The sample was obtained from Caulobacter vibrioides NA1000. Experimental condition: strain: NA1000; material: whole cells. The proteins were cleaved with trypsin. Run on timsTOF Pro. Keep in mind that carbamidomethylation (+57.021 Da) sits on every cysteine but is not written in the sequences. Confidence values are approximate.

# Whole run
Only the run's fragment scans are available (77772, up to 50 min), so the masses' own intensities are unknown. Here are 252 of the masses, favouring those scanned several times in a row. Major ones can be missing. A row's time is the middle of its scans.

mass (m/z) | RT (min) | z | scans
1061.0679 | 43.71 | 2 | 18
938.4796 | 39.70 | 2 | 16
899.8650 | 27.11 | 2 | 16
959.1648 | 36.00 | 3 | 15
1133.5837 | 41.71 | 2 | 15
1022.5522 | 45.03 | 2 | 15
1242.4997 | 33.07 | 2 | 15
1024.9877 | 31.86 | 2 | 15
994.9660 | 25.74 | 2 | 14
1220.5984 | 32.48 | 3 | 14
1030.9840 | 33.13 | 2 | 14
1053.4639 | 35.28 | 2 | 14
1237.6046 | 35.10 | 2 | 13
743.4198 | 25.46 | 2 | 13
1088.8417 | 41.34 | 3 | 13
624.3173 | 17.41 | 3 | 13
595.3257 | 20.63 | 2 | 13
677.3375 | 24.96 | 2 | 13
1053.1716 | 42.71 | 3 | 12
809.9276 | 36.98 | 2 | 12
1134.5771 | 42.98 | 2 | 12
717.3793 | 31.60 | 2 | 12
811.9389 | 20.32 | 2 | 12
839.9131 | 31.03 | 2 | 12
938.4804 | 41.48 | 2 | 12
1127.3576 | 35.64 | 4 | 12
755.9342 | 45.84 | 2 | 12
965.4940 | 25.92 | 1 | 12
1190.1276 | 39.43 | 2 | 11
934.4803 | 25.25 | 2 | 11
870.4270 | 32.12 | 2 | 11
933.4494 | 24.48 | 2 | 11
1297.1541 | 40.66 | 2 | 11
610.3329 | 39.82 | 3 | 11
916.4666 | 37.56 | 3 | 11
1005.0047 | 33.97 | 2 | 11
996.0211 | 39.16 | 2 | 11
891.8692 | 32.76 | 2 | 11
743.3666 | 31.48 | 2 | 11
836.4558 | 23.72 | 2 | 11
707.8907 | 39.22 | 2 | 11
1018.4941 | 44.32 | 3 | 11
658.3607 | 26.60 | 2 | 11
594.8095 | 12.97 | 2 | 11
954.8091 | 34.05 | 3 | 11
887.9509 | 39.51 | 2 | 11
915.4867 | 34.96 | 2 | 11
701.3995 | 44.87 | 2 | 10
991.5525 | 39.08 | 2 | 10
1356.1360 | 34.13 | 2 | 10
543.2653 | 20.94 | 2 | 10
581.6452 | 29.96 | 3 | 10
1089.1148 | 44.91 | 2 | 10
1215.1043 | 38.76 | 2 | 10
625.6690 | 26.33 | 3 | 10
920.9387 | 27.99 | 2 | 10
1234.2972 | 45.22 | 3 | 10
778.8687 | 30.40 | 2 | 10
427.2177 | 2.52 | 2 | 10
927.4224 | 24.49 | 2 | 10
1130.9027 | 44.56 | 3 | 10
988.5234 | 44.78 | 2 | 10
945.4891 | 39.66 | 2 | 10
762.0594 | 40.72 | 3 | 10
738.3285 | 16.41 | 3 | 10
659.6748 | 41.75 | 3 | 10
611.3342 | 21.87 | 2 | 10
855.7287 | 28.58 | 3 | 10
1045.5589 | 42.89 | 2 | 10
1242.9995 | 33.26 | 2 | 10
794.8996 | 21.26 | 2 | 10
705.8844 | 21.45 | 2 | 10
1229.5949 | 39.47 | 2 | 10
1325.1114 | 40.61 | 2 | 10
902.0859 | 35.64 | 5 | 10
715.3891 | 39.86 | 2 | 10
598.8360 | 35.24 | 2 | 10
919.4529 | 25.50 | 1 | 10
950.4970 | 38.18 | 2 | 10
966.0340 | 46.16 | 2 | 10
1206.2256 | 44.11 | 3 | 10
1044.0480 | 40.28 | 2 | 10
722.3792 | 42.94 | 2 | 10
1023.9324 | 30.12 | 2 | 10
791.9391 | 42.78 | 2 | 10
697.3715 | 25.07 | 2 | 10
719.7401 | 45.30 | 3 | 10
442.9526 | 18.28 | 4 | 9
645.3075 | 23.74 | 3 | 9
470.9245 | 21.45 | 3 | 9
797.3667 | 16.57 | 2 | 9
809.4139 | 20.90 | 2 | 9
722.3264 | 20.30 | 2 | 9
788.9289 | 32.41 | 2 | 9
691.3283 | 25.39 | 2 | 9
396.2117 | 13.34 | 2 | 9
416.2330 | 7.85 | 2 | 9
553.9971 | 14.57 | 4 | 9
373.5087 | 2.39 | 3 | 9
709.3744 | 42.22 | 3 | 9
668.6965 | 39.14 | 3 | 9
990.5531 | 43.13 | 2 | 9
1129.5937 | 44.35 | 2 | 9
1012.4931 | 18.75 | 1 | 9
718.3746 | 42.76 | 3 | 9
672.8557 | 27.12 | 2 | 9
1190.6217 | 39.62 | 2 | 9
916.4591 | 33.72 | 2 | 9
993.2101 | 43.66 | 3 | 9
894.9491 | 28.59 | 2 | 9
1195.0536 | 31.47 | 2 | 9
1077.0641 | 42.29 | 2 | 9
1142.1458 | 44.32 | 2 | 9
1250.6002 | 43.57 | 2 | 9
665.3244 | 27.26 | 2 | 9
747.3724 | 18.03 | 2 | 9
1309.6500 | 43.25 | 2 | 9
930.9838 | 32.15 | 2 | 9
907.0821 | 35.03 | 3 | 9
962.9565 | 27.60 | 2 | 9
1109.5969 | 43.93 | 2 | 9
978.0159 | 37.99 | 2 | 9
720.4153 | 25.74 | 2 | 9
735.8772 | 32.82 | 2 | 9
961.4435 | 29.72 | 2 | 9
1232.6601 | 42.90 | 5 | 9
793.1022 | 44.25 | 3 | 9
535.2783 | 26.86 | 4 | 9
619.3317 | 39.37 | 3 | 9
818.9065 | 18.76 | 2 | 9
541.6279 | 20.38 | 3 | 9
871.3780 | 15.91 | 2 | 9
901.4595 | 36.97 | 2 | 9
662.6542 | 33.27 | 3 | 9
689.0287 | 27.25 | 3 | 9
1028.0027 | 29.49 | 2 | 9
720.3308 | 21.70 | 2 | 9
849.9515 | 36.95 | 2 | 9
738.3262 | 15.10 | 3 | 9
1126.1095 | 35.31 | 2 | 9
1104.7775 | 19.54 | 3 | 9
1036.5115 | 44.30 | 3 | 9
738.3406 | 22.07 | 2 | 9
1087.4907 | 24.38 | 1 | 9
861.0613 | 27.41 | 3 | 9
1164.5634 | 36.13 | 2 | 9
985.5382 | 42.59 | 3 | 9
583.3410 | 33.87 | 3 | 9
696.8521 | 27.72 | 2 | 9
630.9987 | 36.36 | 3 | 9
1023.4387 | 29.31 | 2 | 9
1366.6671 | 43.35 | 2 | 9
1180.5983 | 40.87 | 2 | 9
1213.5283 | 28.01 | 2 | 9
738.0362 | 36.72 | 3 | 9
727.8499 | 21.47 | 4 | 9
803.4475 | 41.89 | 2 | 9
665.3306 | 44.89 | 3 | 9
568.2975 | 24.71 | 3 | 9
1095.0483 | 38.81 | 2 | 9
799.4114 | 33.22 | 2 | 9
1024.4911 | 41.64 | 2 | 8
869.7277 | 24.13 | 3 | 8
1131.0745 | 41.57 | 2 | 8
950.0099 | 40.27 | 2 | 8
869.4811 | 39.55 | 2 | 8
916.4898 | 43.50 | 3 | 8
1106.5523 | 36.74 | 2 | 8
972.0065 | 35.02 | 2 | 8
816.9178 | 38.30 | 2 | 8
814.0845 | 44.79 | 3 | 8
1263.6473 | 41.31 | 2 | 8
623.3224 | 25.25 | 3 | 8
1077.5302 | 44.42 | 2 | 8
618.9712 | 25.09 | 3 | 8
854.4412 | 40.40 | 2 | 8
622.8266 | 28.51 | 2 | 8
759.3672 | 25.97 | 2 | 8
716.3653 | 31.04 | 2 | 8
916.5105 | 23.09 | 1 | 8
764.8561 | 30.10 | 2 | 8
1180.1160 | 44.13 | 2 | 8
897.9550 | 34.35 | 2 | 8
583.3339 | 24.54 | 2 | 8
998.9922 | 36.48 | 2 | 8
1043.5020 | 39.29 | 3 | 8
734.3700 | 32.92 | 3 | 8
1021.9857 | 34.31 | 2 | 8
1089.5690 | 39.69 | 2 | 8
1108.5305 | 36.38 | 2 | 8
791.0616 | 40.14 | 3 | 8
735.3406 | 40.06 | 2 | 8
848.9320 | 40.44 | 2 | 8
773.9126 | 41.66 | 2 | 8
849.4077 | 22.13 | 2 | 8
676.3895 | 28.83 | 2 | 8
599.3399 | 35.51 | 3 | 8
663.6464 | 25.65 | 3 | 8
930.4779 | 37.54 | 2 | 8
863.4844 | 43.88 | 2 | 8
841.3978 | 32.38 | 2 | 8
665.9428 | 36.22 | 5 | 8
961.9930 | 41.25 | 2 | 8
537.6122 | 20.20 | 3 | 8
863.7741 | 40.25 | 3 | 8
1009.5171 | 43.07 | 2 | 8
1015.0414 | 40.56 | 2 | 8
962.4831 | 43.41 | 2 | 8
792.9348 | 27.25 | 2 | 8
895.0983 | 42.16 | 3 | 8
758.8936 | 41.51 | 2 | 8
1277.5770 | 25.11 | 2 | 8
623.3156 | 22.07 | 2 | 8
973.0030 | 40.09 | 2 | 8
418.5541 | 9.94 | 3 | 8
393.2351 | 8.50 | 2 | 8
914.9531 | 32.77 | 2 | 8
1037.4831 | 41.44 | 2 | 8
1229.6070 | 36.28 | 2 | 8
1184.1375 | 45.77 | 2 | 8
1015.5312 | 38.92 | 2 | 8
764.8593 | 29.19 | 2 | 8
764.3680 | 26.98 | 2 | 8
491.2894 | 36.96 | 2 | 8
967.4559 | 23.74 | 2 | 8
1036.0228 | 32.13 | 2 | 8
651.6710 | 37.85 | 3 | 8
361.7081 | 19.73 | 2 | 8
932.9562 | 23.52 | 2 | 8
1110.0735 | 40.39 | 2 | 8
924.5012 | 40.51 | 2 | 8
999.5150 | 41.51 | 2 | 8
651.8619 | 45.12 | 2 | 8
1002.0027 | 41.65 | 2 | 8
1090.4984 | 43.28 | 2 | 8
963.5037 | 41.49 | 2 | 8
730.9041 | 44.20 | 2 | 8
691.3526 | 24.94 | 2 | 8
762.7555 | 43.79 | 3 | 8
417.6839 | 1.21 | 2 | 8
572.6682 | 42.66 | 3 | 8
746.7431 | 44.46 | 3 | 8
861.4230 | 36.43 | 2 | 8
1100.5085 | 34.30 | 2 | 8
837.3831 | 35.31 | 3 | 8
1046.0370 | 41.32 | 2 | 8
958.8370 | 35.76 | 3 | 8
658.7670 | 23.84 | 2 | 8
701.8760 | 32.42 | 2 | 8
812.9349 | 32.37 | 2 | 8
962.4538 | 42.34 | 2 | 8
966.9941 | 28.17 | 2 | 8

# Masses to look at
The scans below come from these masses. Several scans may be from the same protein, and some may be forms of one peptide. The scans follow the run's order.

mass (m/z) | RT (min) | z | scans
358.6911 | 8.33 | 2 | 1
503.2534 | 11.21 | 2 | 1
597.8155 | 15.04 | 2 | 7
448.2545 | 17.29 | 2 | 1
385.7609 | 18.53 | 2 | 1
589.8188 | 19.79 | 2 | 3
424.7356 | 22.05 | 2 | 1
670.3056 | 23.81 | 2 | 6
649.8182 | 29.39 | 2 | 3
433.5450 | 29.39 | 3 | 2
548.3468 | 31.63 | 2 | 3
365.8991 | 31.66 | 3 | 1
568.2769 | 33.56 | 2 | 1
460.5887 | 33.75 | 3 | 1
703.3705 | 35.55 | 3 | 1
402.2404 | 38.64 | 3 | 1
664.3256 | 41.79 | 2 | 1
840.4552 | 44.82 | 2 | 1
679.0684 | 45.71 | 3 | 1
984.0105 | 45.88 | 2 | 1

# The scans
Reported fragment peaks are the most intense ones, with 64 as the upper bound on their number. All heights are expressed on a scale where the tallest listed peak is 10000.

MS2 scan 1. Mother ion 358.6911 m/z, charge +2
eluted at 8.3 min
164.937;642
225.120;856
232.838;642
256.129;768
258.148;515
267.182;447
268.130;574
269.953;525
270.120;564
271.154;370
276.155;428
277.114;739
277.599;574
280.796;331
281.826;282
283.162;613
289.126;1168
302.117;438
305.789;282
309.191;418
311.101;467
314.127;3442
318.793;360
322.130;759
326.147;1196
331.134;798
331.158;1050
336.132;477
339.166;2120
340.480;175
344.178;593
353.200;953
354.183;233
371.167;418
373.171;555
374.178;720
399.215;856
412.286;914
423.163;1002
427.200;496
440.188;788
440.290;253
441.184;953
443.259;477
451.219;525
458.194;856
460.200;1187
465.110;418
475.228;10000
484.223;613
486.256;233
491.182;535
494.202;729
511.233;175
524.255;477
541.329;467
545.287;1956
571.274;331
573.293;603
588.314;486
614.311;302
Possible sequences: no reliable match

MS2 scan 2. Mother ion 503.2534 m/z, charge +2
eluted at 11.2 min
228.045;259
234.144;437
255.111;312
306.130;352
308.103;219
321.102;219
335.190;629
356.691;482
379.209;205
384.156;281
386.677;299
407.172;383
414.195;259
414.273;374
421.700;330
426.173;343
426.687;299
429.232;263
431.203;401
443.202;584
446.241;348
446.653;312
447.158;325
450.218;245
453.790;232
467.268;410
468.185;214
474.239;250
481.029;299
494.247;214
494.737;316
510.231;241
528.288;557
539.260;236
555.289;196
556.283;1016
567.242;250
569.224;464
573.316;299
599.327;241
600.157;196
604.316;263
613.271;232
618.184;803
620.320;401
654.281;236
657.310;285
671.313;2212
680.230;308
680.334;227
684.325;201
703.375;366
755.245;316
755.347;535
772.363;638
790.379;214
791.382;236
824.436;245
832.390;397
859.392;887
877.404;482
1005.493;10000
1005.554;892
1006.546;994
Possible sequences:
1) DRNGLDTSK | 99%
Protein: 3-ketoacyl-CoA thiolase (CCNA_00075, A0A0H3C565)
Assigned peaks:
  234.14 y(2)
  335.19 y(3)
  450.22 y(4)
  620.32 y(6)
  443.20 b(4)
  556.28 b(5)
  671.31 b(6)
  772.36 b(7)
  386.68 b(7)++
  859.39 b(8)
  255.11 b(2)-NH3
  426.17 b(4)-NH3
  539.26 b(5)-NH3
  654.28 b(6)-NH3
  755.35 b(7)-NH3
  528.29 a(5)
  494.25 precursor-H2O++
  494.74 precursor-NH3++
  1005.49 precursor

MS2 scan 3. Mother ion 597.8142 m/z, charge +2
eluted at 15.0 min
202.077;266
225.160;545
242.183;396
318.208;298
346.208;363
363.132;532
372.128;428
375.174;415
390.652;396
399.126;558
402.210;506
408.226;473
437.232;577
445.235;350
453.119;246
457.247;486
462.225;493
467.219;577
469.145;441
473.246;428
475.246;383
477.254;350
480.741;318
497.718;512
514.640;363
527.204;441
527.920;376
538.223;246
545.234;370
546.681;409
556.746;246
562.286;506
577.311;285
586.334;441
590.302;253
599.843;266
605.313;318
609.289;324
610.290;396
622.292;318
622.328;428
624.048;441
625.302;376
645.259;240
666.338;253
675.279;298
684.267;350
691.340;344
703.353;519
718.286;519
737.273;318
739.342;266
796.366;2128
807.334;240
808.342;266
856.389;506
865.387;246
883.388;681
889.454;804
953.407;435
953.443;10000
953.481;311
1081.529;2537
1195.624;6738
Possible sequences:
1) IKPM[Oxidation]STATMAK | 85%
Protein: Fructose-1,6-bisphosphate aldolase (CCNA_03360, A0A0H3CBD8)
Assigned peaks:
  622.33 y(6)
  856.39 y(8)
  953.44 y(9)
  1081.53 y(10)
  242.18 b(2)
  691.34 y(7)-H2O
  225.16 b(2)-NH3

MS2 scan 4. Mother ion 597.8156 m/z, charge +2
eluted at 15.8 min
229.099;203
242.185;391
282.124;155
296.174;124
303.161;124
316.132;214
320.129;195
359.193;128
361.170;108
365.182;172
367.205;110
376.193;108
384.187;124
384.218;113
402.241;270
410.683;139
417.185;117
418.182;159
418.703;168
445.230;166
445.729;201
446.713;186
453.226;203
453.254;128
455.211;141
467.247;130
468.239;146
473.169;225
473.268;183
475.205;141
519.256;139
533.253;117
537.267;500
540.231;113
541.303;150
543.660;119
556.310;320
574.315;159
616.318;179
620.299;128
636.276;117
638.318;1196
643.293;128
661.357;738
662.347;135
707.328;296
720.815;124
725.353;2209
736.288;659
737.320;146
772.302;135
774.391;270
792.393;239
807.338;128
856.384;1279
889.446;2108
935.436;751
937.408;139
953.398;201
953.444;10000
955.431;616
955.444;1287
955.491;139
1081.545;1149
The same precursor as scan 3. A modification may sit on another residue here, which would move the fragments between the two sites. The peaks in common include scan 3's b(2), y(8), y(9) and y(10).
Possible sequences:
1) IKPMSTATM[Oxidation]AK | 99%
Protein: Fructose-1,6-bisphosphate aldolase (CCNA_03360, A0A0H3CBD8)
Assigned peaks:
  365.18 y(3)
  537.27 y(5)
  638.32 y(6)
  725.35 y(7)
  856.38 y(8)
  953.44 y(9)
  1081.55 y(10)
  242.19 b(2)
  473.27 y(5)-CH4SO
  519.26 y(5)-H2O
  574.32 y(6)-CH4SO
  620.30 y(6)-H2O
  707.33 y(7)-H2O
  792.39 y(8)-CH4SO
  889.45 y(9)-CH4SO
  935.44 y(9)-H2O
  453.25 b(4)-NH3
  229.10 internal PM
  316.13 internal PMS
  320.13 internal MST
  361.17 internal STAT

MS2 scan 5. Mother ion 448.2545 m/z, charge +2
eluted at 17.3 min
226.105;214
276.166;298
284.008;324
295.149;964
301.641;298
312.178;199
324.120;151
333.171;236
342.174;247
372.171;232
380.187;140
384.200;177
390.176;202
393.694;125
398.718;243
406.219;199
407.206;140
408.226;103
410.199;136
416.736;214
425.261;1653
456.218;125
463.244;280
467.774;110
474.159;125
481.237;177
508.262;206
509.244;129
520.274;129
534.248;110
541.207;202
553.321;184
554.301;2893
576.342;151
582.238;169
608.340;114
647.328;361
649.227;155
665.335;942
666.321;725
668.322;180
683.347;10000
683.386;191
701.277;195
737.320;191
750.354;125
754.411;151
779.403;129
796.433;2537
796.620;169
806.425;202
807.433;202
Possible sequences:
1) VIEEIHR | 99%
Protein: Fructose-1,6-bisphosphate aldolase (CCNA_03360, A0A0H3CBD8)
Assigned peaks:
  312.18 y(2)
  425.26 y(3)
  554.30 y(4)
  683.35 y(5)
  342.17 y(5)++
  796.43 y(6)
  398.72 y(6)++
  295.15 y(2)-NH3
  665.34 y(5)-H2O
  666.32 y(5)-NH3
  333.17 y(5)-H2O++
  779.40 y(6)-NH3

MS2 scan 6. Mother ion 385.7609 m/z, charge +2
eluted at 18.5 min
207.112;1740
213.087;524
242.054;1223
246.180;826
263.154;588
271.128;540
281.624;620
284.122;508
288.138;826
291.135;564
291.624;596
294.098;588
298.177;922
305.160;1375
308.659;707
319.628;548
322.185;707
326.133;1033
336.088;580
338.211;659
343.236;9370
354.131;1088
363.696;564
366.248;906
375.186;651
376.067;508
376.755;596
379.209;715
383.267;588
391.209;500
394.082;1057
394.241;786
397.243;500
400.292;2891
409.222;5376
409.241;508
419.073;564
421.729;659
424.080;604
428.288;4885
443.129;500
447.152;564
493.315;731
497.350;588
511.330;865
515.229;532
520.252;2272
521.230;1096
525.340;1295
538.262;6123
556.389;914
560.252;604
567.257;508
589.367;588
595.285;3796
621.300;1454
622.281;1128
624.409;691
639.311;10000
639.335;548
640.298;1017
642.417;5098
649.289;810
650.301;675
Possible sequences:
1) KSVIPVK | 85%
Protein: 3-ketoacyl-CoA thiolase (CCNA_00075, A0A0H3C565)
Assigned peaks:
  246.18 y(2)
  343.24 y(3)
  642.42 y(6)
  428.29 b(4)
  525.34 b(5)
  624.41 b(6)
  298.18 b(3)-NH3
  400.29 a(4)
  376.76 precursor-H2O++
  397.24 internal SVIP

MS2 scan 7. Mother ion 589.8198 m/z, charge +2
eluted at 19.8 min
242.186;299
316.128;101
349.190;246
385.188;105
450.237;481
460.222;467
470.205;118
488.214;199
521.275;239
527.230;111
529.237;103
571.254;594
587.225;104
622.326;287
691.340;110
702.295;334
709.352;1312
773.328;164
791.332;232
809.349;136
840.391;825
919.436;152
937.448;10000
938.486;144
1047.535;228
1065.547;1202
Against scan 3, the neutral mass is about 15.99 Da lighter. The peaks in common include that scan's b(2) and y(6). Shifted by that mass: scan 3's y(8) to 840.39, y(9) to 937.45, y(10) to 1065.55.
Possible sequences:
1) IKPMSTATMAK | 99%
Protein: Fructose-1,6-bisphosphate aldolase (CCNA_03360, A0A0H3CBD8)
Assigned peaks:
  349.19 y(3)
  450.24 y(4)
  521.28 y(5)
  622.33 y(6)
  709.35 y(7)
  840.39 y(8)
  937.45 y(9)
  1065.55 y(10)
  242.19 b(2)
  691.34 y(7)-H2O
  919.44 y(9)-H2O
  460.22 y(9)-H2O++
  1047.54 y(10)-H2O
  488.21 internal PMSTA

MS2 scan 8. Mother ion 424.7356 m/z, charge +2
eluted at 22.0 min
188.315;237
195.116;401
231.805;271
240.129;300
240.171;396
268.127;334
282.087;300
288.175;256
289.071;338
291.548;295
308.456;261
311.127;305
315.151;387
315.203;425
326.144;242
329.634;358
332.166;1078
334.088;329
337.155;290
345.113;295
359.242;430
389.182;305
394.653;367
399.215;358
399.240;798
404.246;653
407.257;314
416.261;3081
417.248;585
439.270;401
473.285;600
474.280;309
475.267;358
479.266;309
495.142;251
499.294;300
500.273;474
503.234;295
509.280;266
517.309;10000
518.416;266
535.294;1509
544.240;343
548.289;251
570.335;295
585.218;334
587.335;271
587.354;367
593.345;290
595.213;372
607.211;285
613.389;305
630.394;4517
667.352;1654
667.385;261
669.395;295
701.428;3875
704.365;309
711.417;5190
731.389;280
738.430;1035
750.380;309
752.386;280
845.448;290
Possible sequences:
1) M[Oxidation]AITGAIR | 99%
Protein: Fructose-1,6-bisphosphate aldolase (CCNA_03360, A0A0H3CBD8)
Assigned peaks:
  359.24 y(3)
  416.26 y(4)
  517.31 y(5)
  630.39 y(6)
  701.43 y(7)
  332.17 b(3)
  399.24 y(4)-NH3
  499.29 y(5)-H2O

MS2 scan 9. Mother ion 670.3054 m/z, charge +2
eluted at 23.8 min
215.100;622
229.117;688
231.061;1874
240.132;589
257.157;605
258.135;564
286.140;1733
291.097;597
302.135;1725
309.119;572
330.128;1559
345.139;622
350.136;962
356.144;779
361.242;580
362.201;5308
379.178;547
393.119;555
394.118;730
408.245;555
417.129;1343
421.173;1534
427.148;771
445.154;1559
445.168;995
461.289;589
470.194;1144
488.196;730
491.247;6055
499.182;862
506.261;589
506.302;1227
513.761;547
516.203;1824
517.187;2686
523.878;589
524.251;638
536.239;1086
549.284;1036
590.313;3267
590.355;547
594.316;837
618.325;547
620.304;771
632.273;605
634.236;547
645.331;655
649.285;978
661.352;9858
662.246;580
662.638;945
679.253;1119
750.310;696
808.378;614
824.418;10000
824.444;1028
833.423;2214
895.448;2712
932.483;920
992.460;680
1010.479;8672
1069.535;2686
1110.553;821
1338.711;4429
Possible sequences:
1) DDVDAYAVESQK | 99%
Protein: 3-ketoacyl-CoA thiolase (CCNA_00075, A0A0H3C565)
Assigned peaks:
  362.20 y(3)
  491.25 y(4)
  590.31 y(5)
  661.35 y(6)
  824.42 y(7)
  895.45 y(8)
  1010.48 y(9)
  231.06 b(2)
  330.13 b(3)
  445.15 b(4)
  516.20 b(5)
  679.25 b(6)
  992.46 y(9)-H2O
  427.15 b(4)-H2O
  302.14 a(3)
  488.20 a(5)
  215.10 internal DV
  229.12 internal VE
  286.14 internal VDA
  345.14 internal ESQ
  350.14 internal DAY
  421.17 internal DAYA

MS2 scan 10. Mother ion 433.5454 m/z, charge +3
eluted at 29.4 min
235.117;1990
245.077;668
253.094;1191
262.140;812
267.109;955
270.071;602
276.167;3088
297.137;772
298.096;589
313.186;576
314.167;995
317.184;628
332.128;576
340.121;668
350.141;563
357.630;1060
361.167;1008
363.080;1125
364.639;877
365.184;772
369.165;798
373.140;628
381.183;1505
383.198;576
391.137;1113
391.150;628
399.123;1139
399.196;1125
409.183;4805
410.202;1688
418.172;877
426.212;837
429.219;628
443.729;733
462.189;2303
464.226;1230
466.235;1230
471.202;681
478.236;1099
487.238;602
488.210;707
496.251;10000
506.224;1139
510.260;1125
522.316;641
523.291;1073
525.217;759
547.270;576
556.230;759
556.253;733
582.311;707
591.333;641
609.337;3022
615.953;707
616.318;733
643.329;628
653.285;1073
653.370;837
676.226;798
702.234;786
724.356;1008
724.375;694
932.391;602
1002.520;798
Possible sequences:
1) MMQALDIPHDK | 99%
Protein: 3-ketoacyl-CoA thiolase (CCNA_00075, A0A0H3C565)
Assigned peaks:
  262.14 y(2)
  399.20 y(3)
  496.25 y(4)
  609.34 y(5)
  724.36 y(6)
  391.15 b(3)
  462.19 b(4)
  381.18 y(3)-H2O
  478.24 y(4)-H2O
  591.33 y(5)-H2O
  510.26 y(9)-NH3++
  245.08 b(2)-H2O
  373.14 b(3)-H2O
  313.19 internal QAL

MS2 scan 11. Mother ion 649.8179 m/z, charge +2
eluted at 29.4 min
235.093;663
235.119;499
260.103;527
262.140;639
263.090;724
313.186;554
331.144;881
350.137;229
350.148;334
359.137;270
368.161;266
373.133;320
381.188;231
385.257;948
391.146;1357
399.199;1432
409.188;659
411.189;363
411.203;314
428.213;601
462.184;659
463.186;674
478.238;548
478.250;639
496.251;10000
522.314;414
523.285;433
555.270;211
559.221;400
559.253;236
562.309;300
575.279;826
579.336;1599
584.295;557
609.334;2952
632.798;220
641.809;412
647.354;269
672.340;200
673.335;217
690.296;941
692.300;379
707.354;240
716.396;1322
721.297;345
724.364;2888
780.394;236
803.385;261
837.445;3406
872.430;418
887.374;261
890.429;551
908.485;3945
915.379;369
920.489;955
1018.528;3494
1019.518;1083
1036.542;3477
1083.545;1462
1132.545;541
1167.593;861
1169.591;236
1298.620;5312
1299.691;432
The same neutral mass as scan 10, at another charge and at about the same time. The peaks in common include scan 10's b(3), b(4), y(2), y(3), y(4), y(5) and y(6).
Possible sequences:
1) MMQALDIPHDK | 99%
Protein: 3-ketoacyl-CoA thiolase (CCNA_00075, A0A0H3C565)
Assigned peaks:
  262.14 y(2)
  399.20 y(3)
  496.25 y(4)
  609.33 y(5)
  724.36 y(6)
  837.45 y(7)
  908.49 y(8)
  1036.54 y(9)
  1167.59 y(10)
  584.30 y(10)++
  263.09 b(2)
  391.15 b(3)
  462.18 b(4)
  690.30 b(6)
  803.39 b(7)
  381.19 y(3)-H2O
  478.24 y(4)-H2O
  1018.53 y(9)-H2O
  1019.52 y(9)-NH3
  373.13 b(3)-H2O
  235.09 a(2)
  1298.62 precursor
  235.12 internal PH
  313.19 internal QAL
  331.14 internal MQA
  350.15 internal PHD
  428.21 internal QALD

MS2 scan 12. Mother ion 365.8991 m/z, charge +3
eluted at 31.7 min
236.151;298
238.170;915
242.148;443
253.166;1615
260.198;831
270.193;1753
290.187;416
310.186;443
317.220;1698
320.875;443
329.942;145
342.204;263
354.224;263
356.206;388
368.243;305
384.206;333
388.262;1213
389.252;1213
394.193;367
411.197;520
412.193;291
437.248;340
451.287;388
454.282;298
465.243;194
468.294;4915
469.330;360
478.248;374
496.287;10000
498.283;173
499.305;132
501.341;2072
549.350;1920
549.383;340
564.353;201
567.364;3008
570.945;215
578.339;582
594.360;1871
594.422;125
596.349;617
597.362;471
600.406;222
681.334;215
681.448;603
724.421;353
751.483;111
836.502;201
Possible sequences:
1) LRPEVLAGLK | 99%
Protein: Histidine phosphotransferase ChpT (chpT, A0A0H3CDR5)
Assigned peaks:
  260.20 y(2)
  317.22 y(3)
  388.26 y(4)
  501.34 y(5)
  600.41 y(6)
  270.19 b(2)
  496.29 b(4)
  836.50 b(8)
  253.17 b(2)-NH3
  468.29 a(4)
  342.20 internal EVL

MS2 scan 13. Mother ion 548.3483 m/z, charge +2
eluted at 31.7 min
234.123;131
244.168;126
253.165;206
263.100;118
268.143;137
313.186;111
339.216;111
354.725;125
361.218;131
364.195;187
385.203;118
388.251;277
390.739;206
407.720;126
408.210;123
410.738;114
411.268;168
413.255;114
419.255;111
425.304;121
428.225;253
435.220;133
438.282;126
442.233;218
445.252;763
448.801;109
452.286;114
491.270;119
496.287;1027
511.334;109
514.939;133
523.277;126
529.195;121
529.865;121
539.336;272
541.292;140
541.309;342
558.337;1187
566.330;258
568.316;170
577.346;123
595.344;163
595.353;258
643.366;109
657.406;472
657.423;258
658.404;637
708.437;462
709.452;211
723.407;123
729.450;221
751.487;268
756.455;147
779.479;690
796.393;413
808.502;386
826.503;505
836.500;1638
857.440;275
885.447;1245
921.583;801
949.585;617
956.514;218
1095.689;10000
The same neutral mass as scan 12, at another charge and at about the same time. The peaks in common include scan 12's b(4), b(8) and y(4).
Possible sequences:
1) LRPEVLAGLK | 99%
Protein: Histidine phosphotransferase ChpT (chpT, A0A0H3CDR5)
Assigned peaks:
  388.25 y(4)
  729.45 y(7)
  826.50 y(8)
  496.29 b(4)
  595.35 b(5)
  708.44 b(6)
  354.73 b(6)++
  779.48 b(7)
  836.50 b(8)
  949.59 b(9)
  808.50 y(8)-H2O
  253.17 b(2)-NH3
  577.35 b(5)-H2O
  921.58 a(9)
  539.34 precursor-H2O++
  1095.69 precursor
Likely interfering peptide: LRGDVEGSAVVLAAGAR, 3+, precursor 547.64. Ions: y(5) 445.25, b(5) 541.31, y(6) 558.34, y(7) 657.41, b(9) 885.45

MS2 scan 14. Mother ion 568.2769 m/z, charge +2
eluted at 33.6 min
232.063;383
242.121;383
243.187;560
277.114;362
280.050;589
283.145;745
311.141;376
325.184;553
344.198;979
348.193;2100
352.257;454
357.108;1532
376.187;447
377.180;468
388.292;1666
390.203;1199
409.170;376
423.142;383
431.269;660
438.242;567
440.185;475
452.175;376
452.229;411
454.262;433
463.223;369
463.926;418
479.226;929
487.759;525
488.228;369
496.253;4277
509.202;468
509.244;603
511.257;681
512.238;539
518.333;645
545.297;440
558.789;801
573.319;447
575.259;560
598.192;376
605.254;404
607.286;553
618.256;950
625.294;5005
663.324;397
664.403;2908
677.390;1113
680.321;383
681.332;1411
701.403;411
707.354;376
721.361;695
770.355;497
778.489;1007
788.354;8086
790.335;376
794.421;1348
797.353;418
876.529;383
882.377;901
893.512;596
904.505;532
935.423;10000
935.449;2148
Possible sequences:
1) TVFYESFSR | 99%
Protein: Cyclic-di-GMP phosphodiesterase, flagellum assembly factor TipF (tipF, A0A0H3C7P6)
Assigned peaks:
  496.25 y(4)
  625.29 y(5)
  788.35 y(6)
  935.42 y(7)
  348.19 b(3)
  511.26 b(4)
  479.23 y(4)-NH3
  607.29 y(5)-H2O
  770.36 y(6)-H2O
  509.24 y(8)-NH3++
  283.15 internal FY-CO
  311.14 internal FY
  440.19 internal FYE

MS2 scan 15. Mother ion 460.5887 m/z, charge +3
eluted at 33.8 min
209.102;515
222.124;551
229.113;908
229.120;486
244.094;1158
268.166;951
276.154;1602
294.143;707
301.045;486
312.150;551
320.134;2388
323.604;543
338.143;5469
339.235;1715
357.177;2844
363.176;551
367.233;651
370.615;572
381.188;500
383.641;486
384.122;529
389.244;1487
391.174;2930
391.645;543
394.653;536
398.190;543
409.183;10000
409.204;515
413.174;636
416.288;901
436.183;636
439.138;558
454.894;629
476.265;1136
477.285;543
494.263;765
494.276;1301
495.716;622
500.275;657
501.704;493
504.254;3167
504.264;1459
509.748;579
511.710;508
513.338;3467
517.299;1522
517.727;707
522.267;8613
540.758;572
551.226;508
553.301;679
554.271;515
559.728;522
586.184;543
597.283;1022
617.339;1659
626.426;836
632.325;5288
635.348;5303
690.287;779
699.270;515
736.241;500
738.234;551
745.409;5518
Possible sequences:
1) EAHAILLDQIEK | 99%
Protein: Cyclic-di-GMP phosphodiesterase, flagellum assembly factor TipF (tipF, A0A0H3C7P6)
Assigned peaks:
  276.15 y(2)
  389.24 y(3)
  517.30 y(4)
  632.33 y(5)
  745.41 y(6)
  338.14 b(3)
  409.18 b(4)
  522.27 b(5)
  635.35 b(6)
  617.34 b(11)++
  500.28 y(4)-NH3
  477.29 y(8)-H2O++
  320.13 b(3)-H2O
  391.17 b(4)-H2O
  504.25 b(5)-H2O
  381.19 a(4)
  494.28 a(5)
  209.10 internal AH
  229.12 internal LD
  244.09 internal DQ
  357.18 internal LDQ

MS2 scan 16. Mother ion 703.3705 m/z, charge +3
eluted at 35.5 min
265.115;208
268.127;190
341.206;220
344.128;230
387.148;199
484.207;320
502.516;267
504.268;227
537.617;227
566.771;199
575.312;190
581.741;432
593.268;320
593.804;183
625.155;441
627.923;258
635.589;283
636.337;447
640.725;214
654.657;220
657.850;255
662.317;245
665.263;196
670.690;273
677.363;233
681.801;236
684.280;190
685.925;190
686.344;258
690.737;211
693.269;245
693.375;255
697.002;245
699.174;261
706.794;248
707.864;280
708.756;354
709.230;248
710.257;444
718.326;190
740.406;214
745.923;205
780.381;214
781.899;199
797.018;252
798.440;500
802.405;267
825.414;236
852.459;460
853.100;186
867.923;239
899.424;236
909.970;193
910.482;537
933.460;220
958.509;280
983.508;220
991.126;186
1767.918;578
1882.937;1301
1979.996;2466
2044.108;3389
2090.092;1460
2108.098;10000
Possible sequences:
1) KPDGDVLAM[Oxidation]NVIEEIHRR | 60%
Protein: Fructose-1,6-bisphosphate aldolase (CCNA_03360, A0A0H3CBD8), if the peptide is right
Assigned peaks:
  798.44 y(13)++
  1767.92 y(15)
  1882.94 y(16)
  1980.00 y(17)
  693.38 y(5)-NH3
  933.46 y(16)-NH3++
  2108.10 precursor

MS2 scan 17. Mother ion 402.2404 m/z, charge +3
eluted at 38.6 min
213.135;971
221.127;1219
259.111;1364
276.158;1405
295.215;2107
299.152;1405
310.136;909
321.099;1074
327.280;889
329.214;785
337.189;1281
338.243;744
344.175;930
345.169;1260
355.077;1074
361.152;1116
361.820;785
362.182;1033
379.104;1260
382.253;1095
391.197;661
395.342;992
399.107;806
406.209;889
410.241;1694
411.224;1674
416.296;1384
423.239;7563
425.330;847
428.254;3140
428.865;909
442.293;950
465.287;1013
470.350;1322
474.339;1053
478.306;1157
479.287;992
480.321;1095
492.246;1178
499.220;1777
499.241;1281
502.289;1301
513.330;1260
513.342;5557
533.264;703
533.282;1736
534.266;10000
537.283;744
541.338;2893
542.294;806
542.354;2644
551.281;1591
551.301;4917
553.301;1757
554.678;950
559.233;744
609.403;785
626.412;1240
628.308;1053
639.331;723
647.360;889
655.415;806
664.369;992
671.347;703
Possible sequences:
1) KLADLLQFTR | 90%
Protein: Histidine phosphotransferase ChpT (chpT, A0A0H3CDR5)
Assigned peaks:
  423.24 y(3)
  551.30 y(4)
  276.16 y(4)++
  428.25 b(4)
  541.34 b(5)
  465.29 b(8)++
  406.21 y(3)-NH3
  533.28 y(4)-H2O
  534.27 y(4)-NH3
  647.36 y(5)-NH3
  295.22 b(3)-H2O
  410.24 b(4)-H2O
  411.22 b(4)-NH3
  513.34 a(5)

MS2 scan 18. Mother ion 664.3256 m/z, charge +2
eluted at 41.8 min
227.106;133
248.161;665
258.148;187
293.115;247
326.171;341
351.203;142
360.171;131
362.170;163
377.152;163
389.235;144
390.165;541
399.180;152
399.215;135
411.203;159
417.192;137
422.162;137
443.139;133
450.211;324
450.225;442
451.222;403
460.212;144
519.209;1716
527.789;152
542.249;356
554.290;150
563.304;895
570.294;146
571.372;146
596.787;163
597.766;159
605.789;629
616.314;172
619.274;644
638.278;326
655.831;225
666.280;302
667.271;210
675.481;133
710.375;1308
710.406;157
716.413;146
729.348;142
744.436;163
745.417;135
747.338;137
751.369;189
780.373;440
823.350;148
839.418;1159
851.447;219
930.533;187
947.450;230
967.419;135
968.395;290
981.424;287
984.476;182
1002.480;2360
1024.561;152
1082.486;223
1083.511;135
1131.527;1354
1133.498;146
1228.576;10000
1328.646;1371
Possible sequences: no reliable match

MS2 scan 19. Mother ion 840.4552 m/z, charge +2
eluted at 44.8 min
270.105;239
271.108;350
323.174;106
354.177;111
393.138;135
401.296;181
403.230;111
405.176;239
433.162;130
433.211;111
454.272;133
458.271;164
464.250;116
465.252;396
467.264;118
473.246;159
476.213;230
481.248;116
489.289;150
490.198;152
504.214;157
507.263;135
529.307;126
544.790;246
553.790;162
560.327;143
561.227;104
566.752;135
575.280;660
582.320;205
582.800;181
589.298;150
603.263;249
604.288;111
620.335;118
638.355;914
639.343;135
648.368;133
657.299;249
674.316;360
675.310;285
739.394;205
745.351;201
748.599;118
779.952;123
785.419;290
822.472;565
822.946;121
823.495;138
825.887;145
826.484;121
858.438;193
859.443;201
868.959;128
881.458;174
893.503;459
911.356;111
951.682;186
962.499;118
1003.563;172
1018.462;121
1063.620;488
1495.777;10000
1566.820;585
Possible sequences:
1) IAPGDYGLAALTATAFK | 90%
Protein: Guanine-hypoxanthine permease (CCNA_00186, A0A0H3C2Z3)
Assigned peaks:
  638.36 y(6)
  822.47 y(8)
  893.50 y(9)
  1063.62 y(11)
  1495.78 y(15)
  1566.82 y(16)
  674.32 b(7)
  858.44 b(9)
  620.34 y(6)-H2O
  403.23 y(8)-NH3++
  739.39 y(15)-H2O++
  490.20 internal PGDYG
  859.44 b(9) 13C

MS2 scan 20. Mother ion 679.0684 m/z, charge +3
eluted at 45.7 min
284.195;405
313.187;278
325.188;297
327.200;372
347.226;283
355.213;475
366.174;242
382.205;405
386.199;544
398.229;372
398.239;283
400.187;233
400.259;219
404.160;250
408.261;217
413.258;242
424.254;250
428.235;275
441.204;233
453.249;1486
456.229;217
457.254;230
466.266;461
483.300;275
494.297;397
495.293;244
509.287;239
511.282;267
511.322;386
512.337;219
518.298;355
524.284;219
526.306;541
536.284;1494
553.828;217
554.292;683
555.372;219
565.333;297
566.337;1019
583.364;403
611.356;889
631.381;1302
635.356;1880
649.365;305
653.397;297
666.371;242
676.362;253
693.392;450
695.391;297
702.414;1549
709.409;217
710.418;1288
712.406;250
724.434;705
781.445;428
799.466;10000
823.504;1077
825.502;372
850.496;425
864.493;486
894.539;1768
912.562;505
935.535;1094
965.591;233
Possible sequences:
1) AVLNIAQIAASALPAGGVATVK | 99%
Protein: Histidine phosphotransferase ChpT (chpT, A0A0H3CDR5)
Assigned peaks:
  347.23 y(3)
  631.38 y(7)
  702.41 y(8)
  799.47 y(9)
  284.20 b(3)
  398.24 b(4)
  511.32 b(5)
  710.42 b(7)
  823.50 b(8)
  894.54 b(9)
  400.26 y(4)-H2O
  494.30 b(5)-NH3
  565.33 b(6)-NH3
  693.39 b(7)-NH3
  313.19 internal IAQ
  327.20 internal VLN
  382.21 internal PAGGV
  453.25 internal PAGGVA

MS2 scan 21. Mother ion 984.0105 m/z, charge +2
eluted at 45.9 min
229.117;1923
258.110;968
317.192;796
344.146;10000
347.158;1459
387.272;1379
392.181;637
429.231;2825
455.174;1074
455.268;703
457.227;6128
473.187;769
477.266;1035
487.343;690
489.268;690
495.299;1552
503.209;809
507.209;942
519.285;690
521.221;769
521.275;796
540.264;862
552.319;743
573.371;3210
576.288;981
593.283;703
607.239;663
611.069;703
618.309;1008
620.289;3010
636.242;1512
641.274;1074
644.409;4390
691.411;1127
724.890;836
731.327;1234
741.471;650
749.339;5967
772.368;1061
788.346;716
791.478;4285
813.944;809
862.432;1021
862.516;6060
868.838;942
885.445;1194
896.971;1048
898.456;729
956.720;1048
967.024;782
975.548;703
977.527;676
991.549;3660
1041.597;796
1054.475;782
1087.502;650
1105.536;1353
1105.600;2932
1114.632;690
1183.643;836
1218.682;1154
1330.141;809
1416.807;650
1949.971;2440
Possible sequences:
1) DIDLYELNEAFASVVLR | 99%
Protein: 3-ketoacyl-CoA thiolase (CCNA_00075, A0A0H3C565)
Assigned peaks:
  387.27 y(3)
  573.37 y(5)
  644.41 y(6)
  791.48 y(7)
  862.52 y(8)
  991.55 y(9)
  1105.60 y(10)
  1218.68 y(11)
  229.12 b(2)
  344.15 b(3)
  457.23 b(4)
  620.29 b(5)
  749.34 b(6)
  862.43 b(7)
  731.33 b(6)-H2O
  1087.50 b(9)-H2O
  429.23 a(4)
  392.18 internal DLY
  519.29 internal LYEL
  521.22 internal DLYE

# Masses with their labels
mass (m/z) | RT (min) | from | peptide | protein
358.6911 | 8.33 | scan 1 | not assigned | -
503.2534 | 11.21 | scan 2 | DRNGLDTSK | 3-ketoacyl-CoA thiolase (A0A0H3C565)
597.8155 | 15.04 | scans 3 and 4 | IKPMSTATM[Oxidation]AK | Fructose-1,6-bisphosphate aldolase (A0A0H3CBD8)
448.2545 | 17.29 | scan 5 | VIEEIHR | Fructose-1,6-bisphosphate aldolase (A0A0H3CBD8)
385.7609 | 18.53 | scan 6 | KSVIPVK | 3-ketoacyl-CoA thiolase (A0A0H3C565)
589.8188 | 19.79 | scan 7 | IKPMSTATMAK | Fructose-1,6-bisphosphate aldolase (A0A0H3CBD8)
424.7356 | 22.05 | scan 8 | M[Oxidation]AITGAIR | Fructose-1,6-bisphosphate aldolase (A0A0H3CBD8)
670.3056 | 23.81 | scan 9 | DDVDAYAVESQK | 3-ketoacyl-CoA thiolase (A0A0H3C565)
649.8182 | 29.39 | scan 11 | MMQALDIPHDK | 3-ketoacyl-CoA thiolase (A0A0H3C565)
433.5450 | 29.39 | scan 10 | MMQALDIPHDK | 3-ketoacyl-CoA thiolase (A0A0H3C565)
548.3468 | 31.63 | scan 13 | LRPEVLAGLK | chpT
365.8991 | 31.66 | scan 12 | LRPEVLAGLK | chpT
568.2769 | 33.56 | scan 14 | TVFYESFSR | tipF
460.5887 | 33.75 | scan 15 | EAHAILLDQIEK | tipF
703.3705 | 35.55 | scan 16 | KPDGDVLAM[Oxidation]NVIEEIHRR (uncertain) | Fructose-1,6-bisphosphate aldolase (A0A0H3CBD8), if the peptide is right
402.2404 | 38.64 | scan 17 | KLADLLQFTR | chpT
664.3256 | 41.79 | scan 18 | not assigned | -
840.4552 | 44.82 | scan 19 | IAPGDYGLAALTATAFK | Guanine-hypoxanthine permease (A0A0H3C2Z3)
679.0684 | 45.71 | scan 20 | AVLNIAQIAASALPAGGVATVK | chpT
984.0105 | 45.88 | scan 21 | DIDLYELNEAFASVVLR | 3-ketoacyl-CoA thiolase (A0A0H3C565)

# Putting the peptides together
- Scans 2, 6, 9, 10, 11 and 21: 5 peptides of 3-ketoacyl-CoA thiolase (CCNA_00075, A0A0H3C565). These scans cover residues 41-49, 164-175, 188-194 and 318-345 of its 401 residues.
- Scans 3, 4, 5, 7 and 8: 3 peptides of Fructose-1,6-bisphosphate aldolase (CCNA_03360, A0A0H3CBD8). These scans cover residues 216-222, 282-289 and 332-342 of its 363 residues. Scan 16 may belong here too.
- Scans 12, 13, 17 and 20: 3 peptides of Histidine phosphotransferase ChpT (chpT, A0A0H3CDR5). These scans cover residues 71-80, 128-149 and 170-179 of its 225 residues.
- Scans 14 and 15: 2 peptides of Cyclic-di-GMP phosphodiesterase, flagellum assembly factor TipF (tipF, A0A0H3C7P6). These scans cover residues 100-111 and 207-215 of its 452 residues.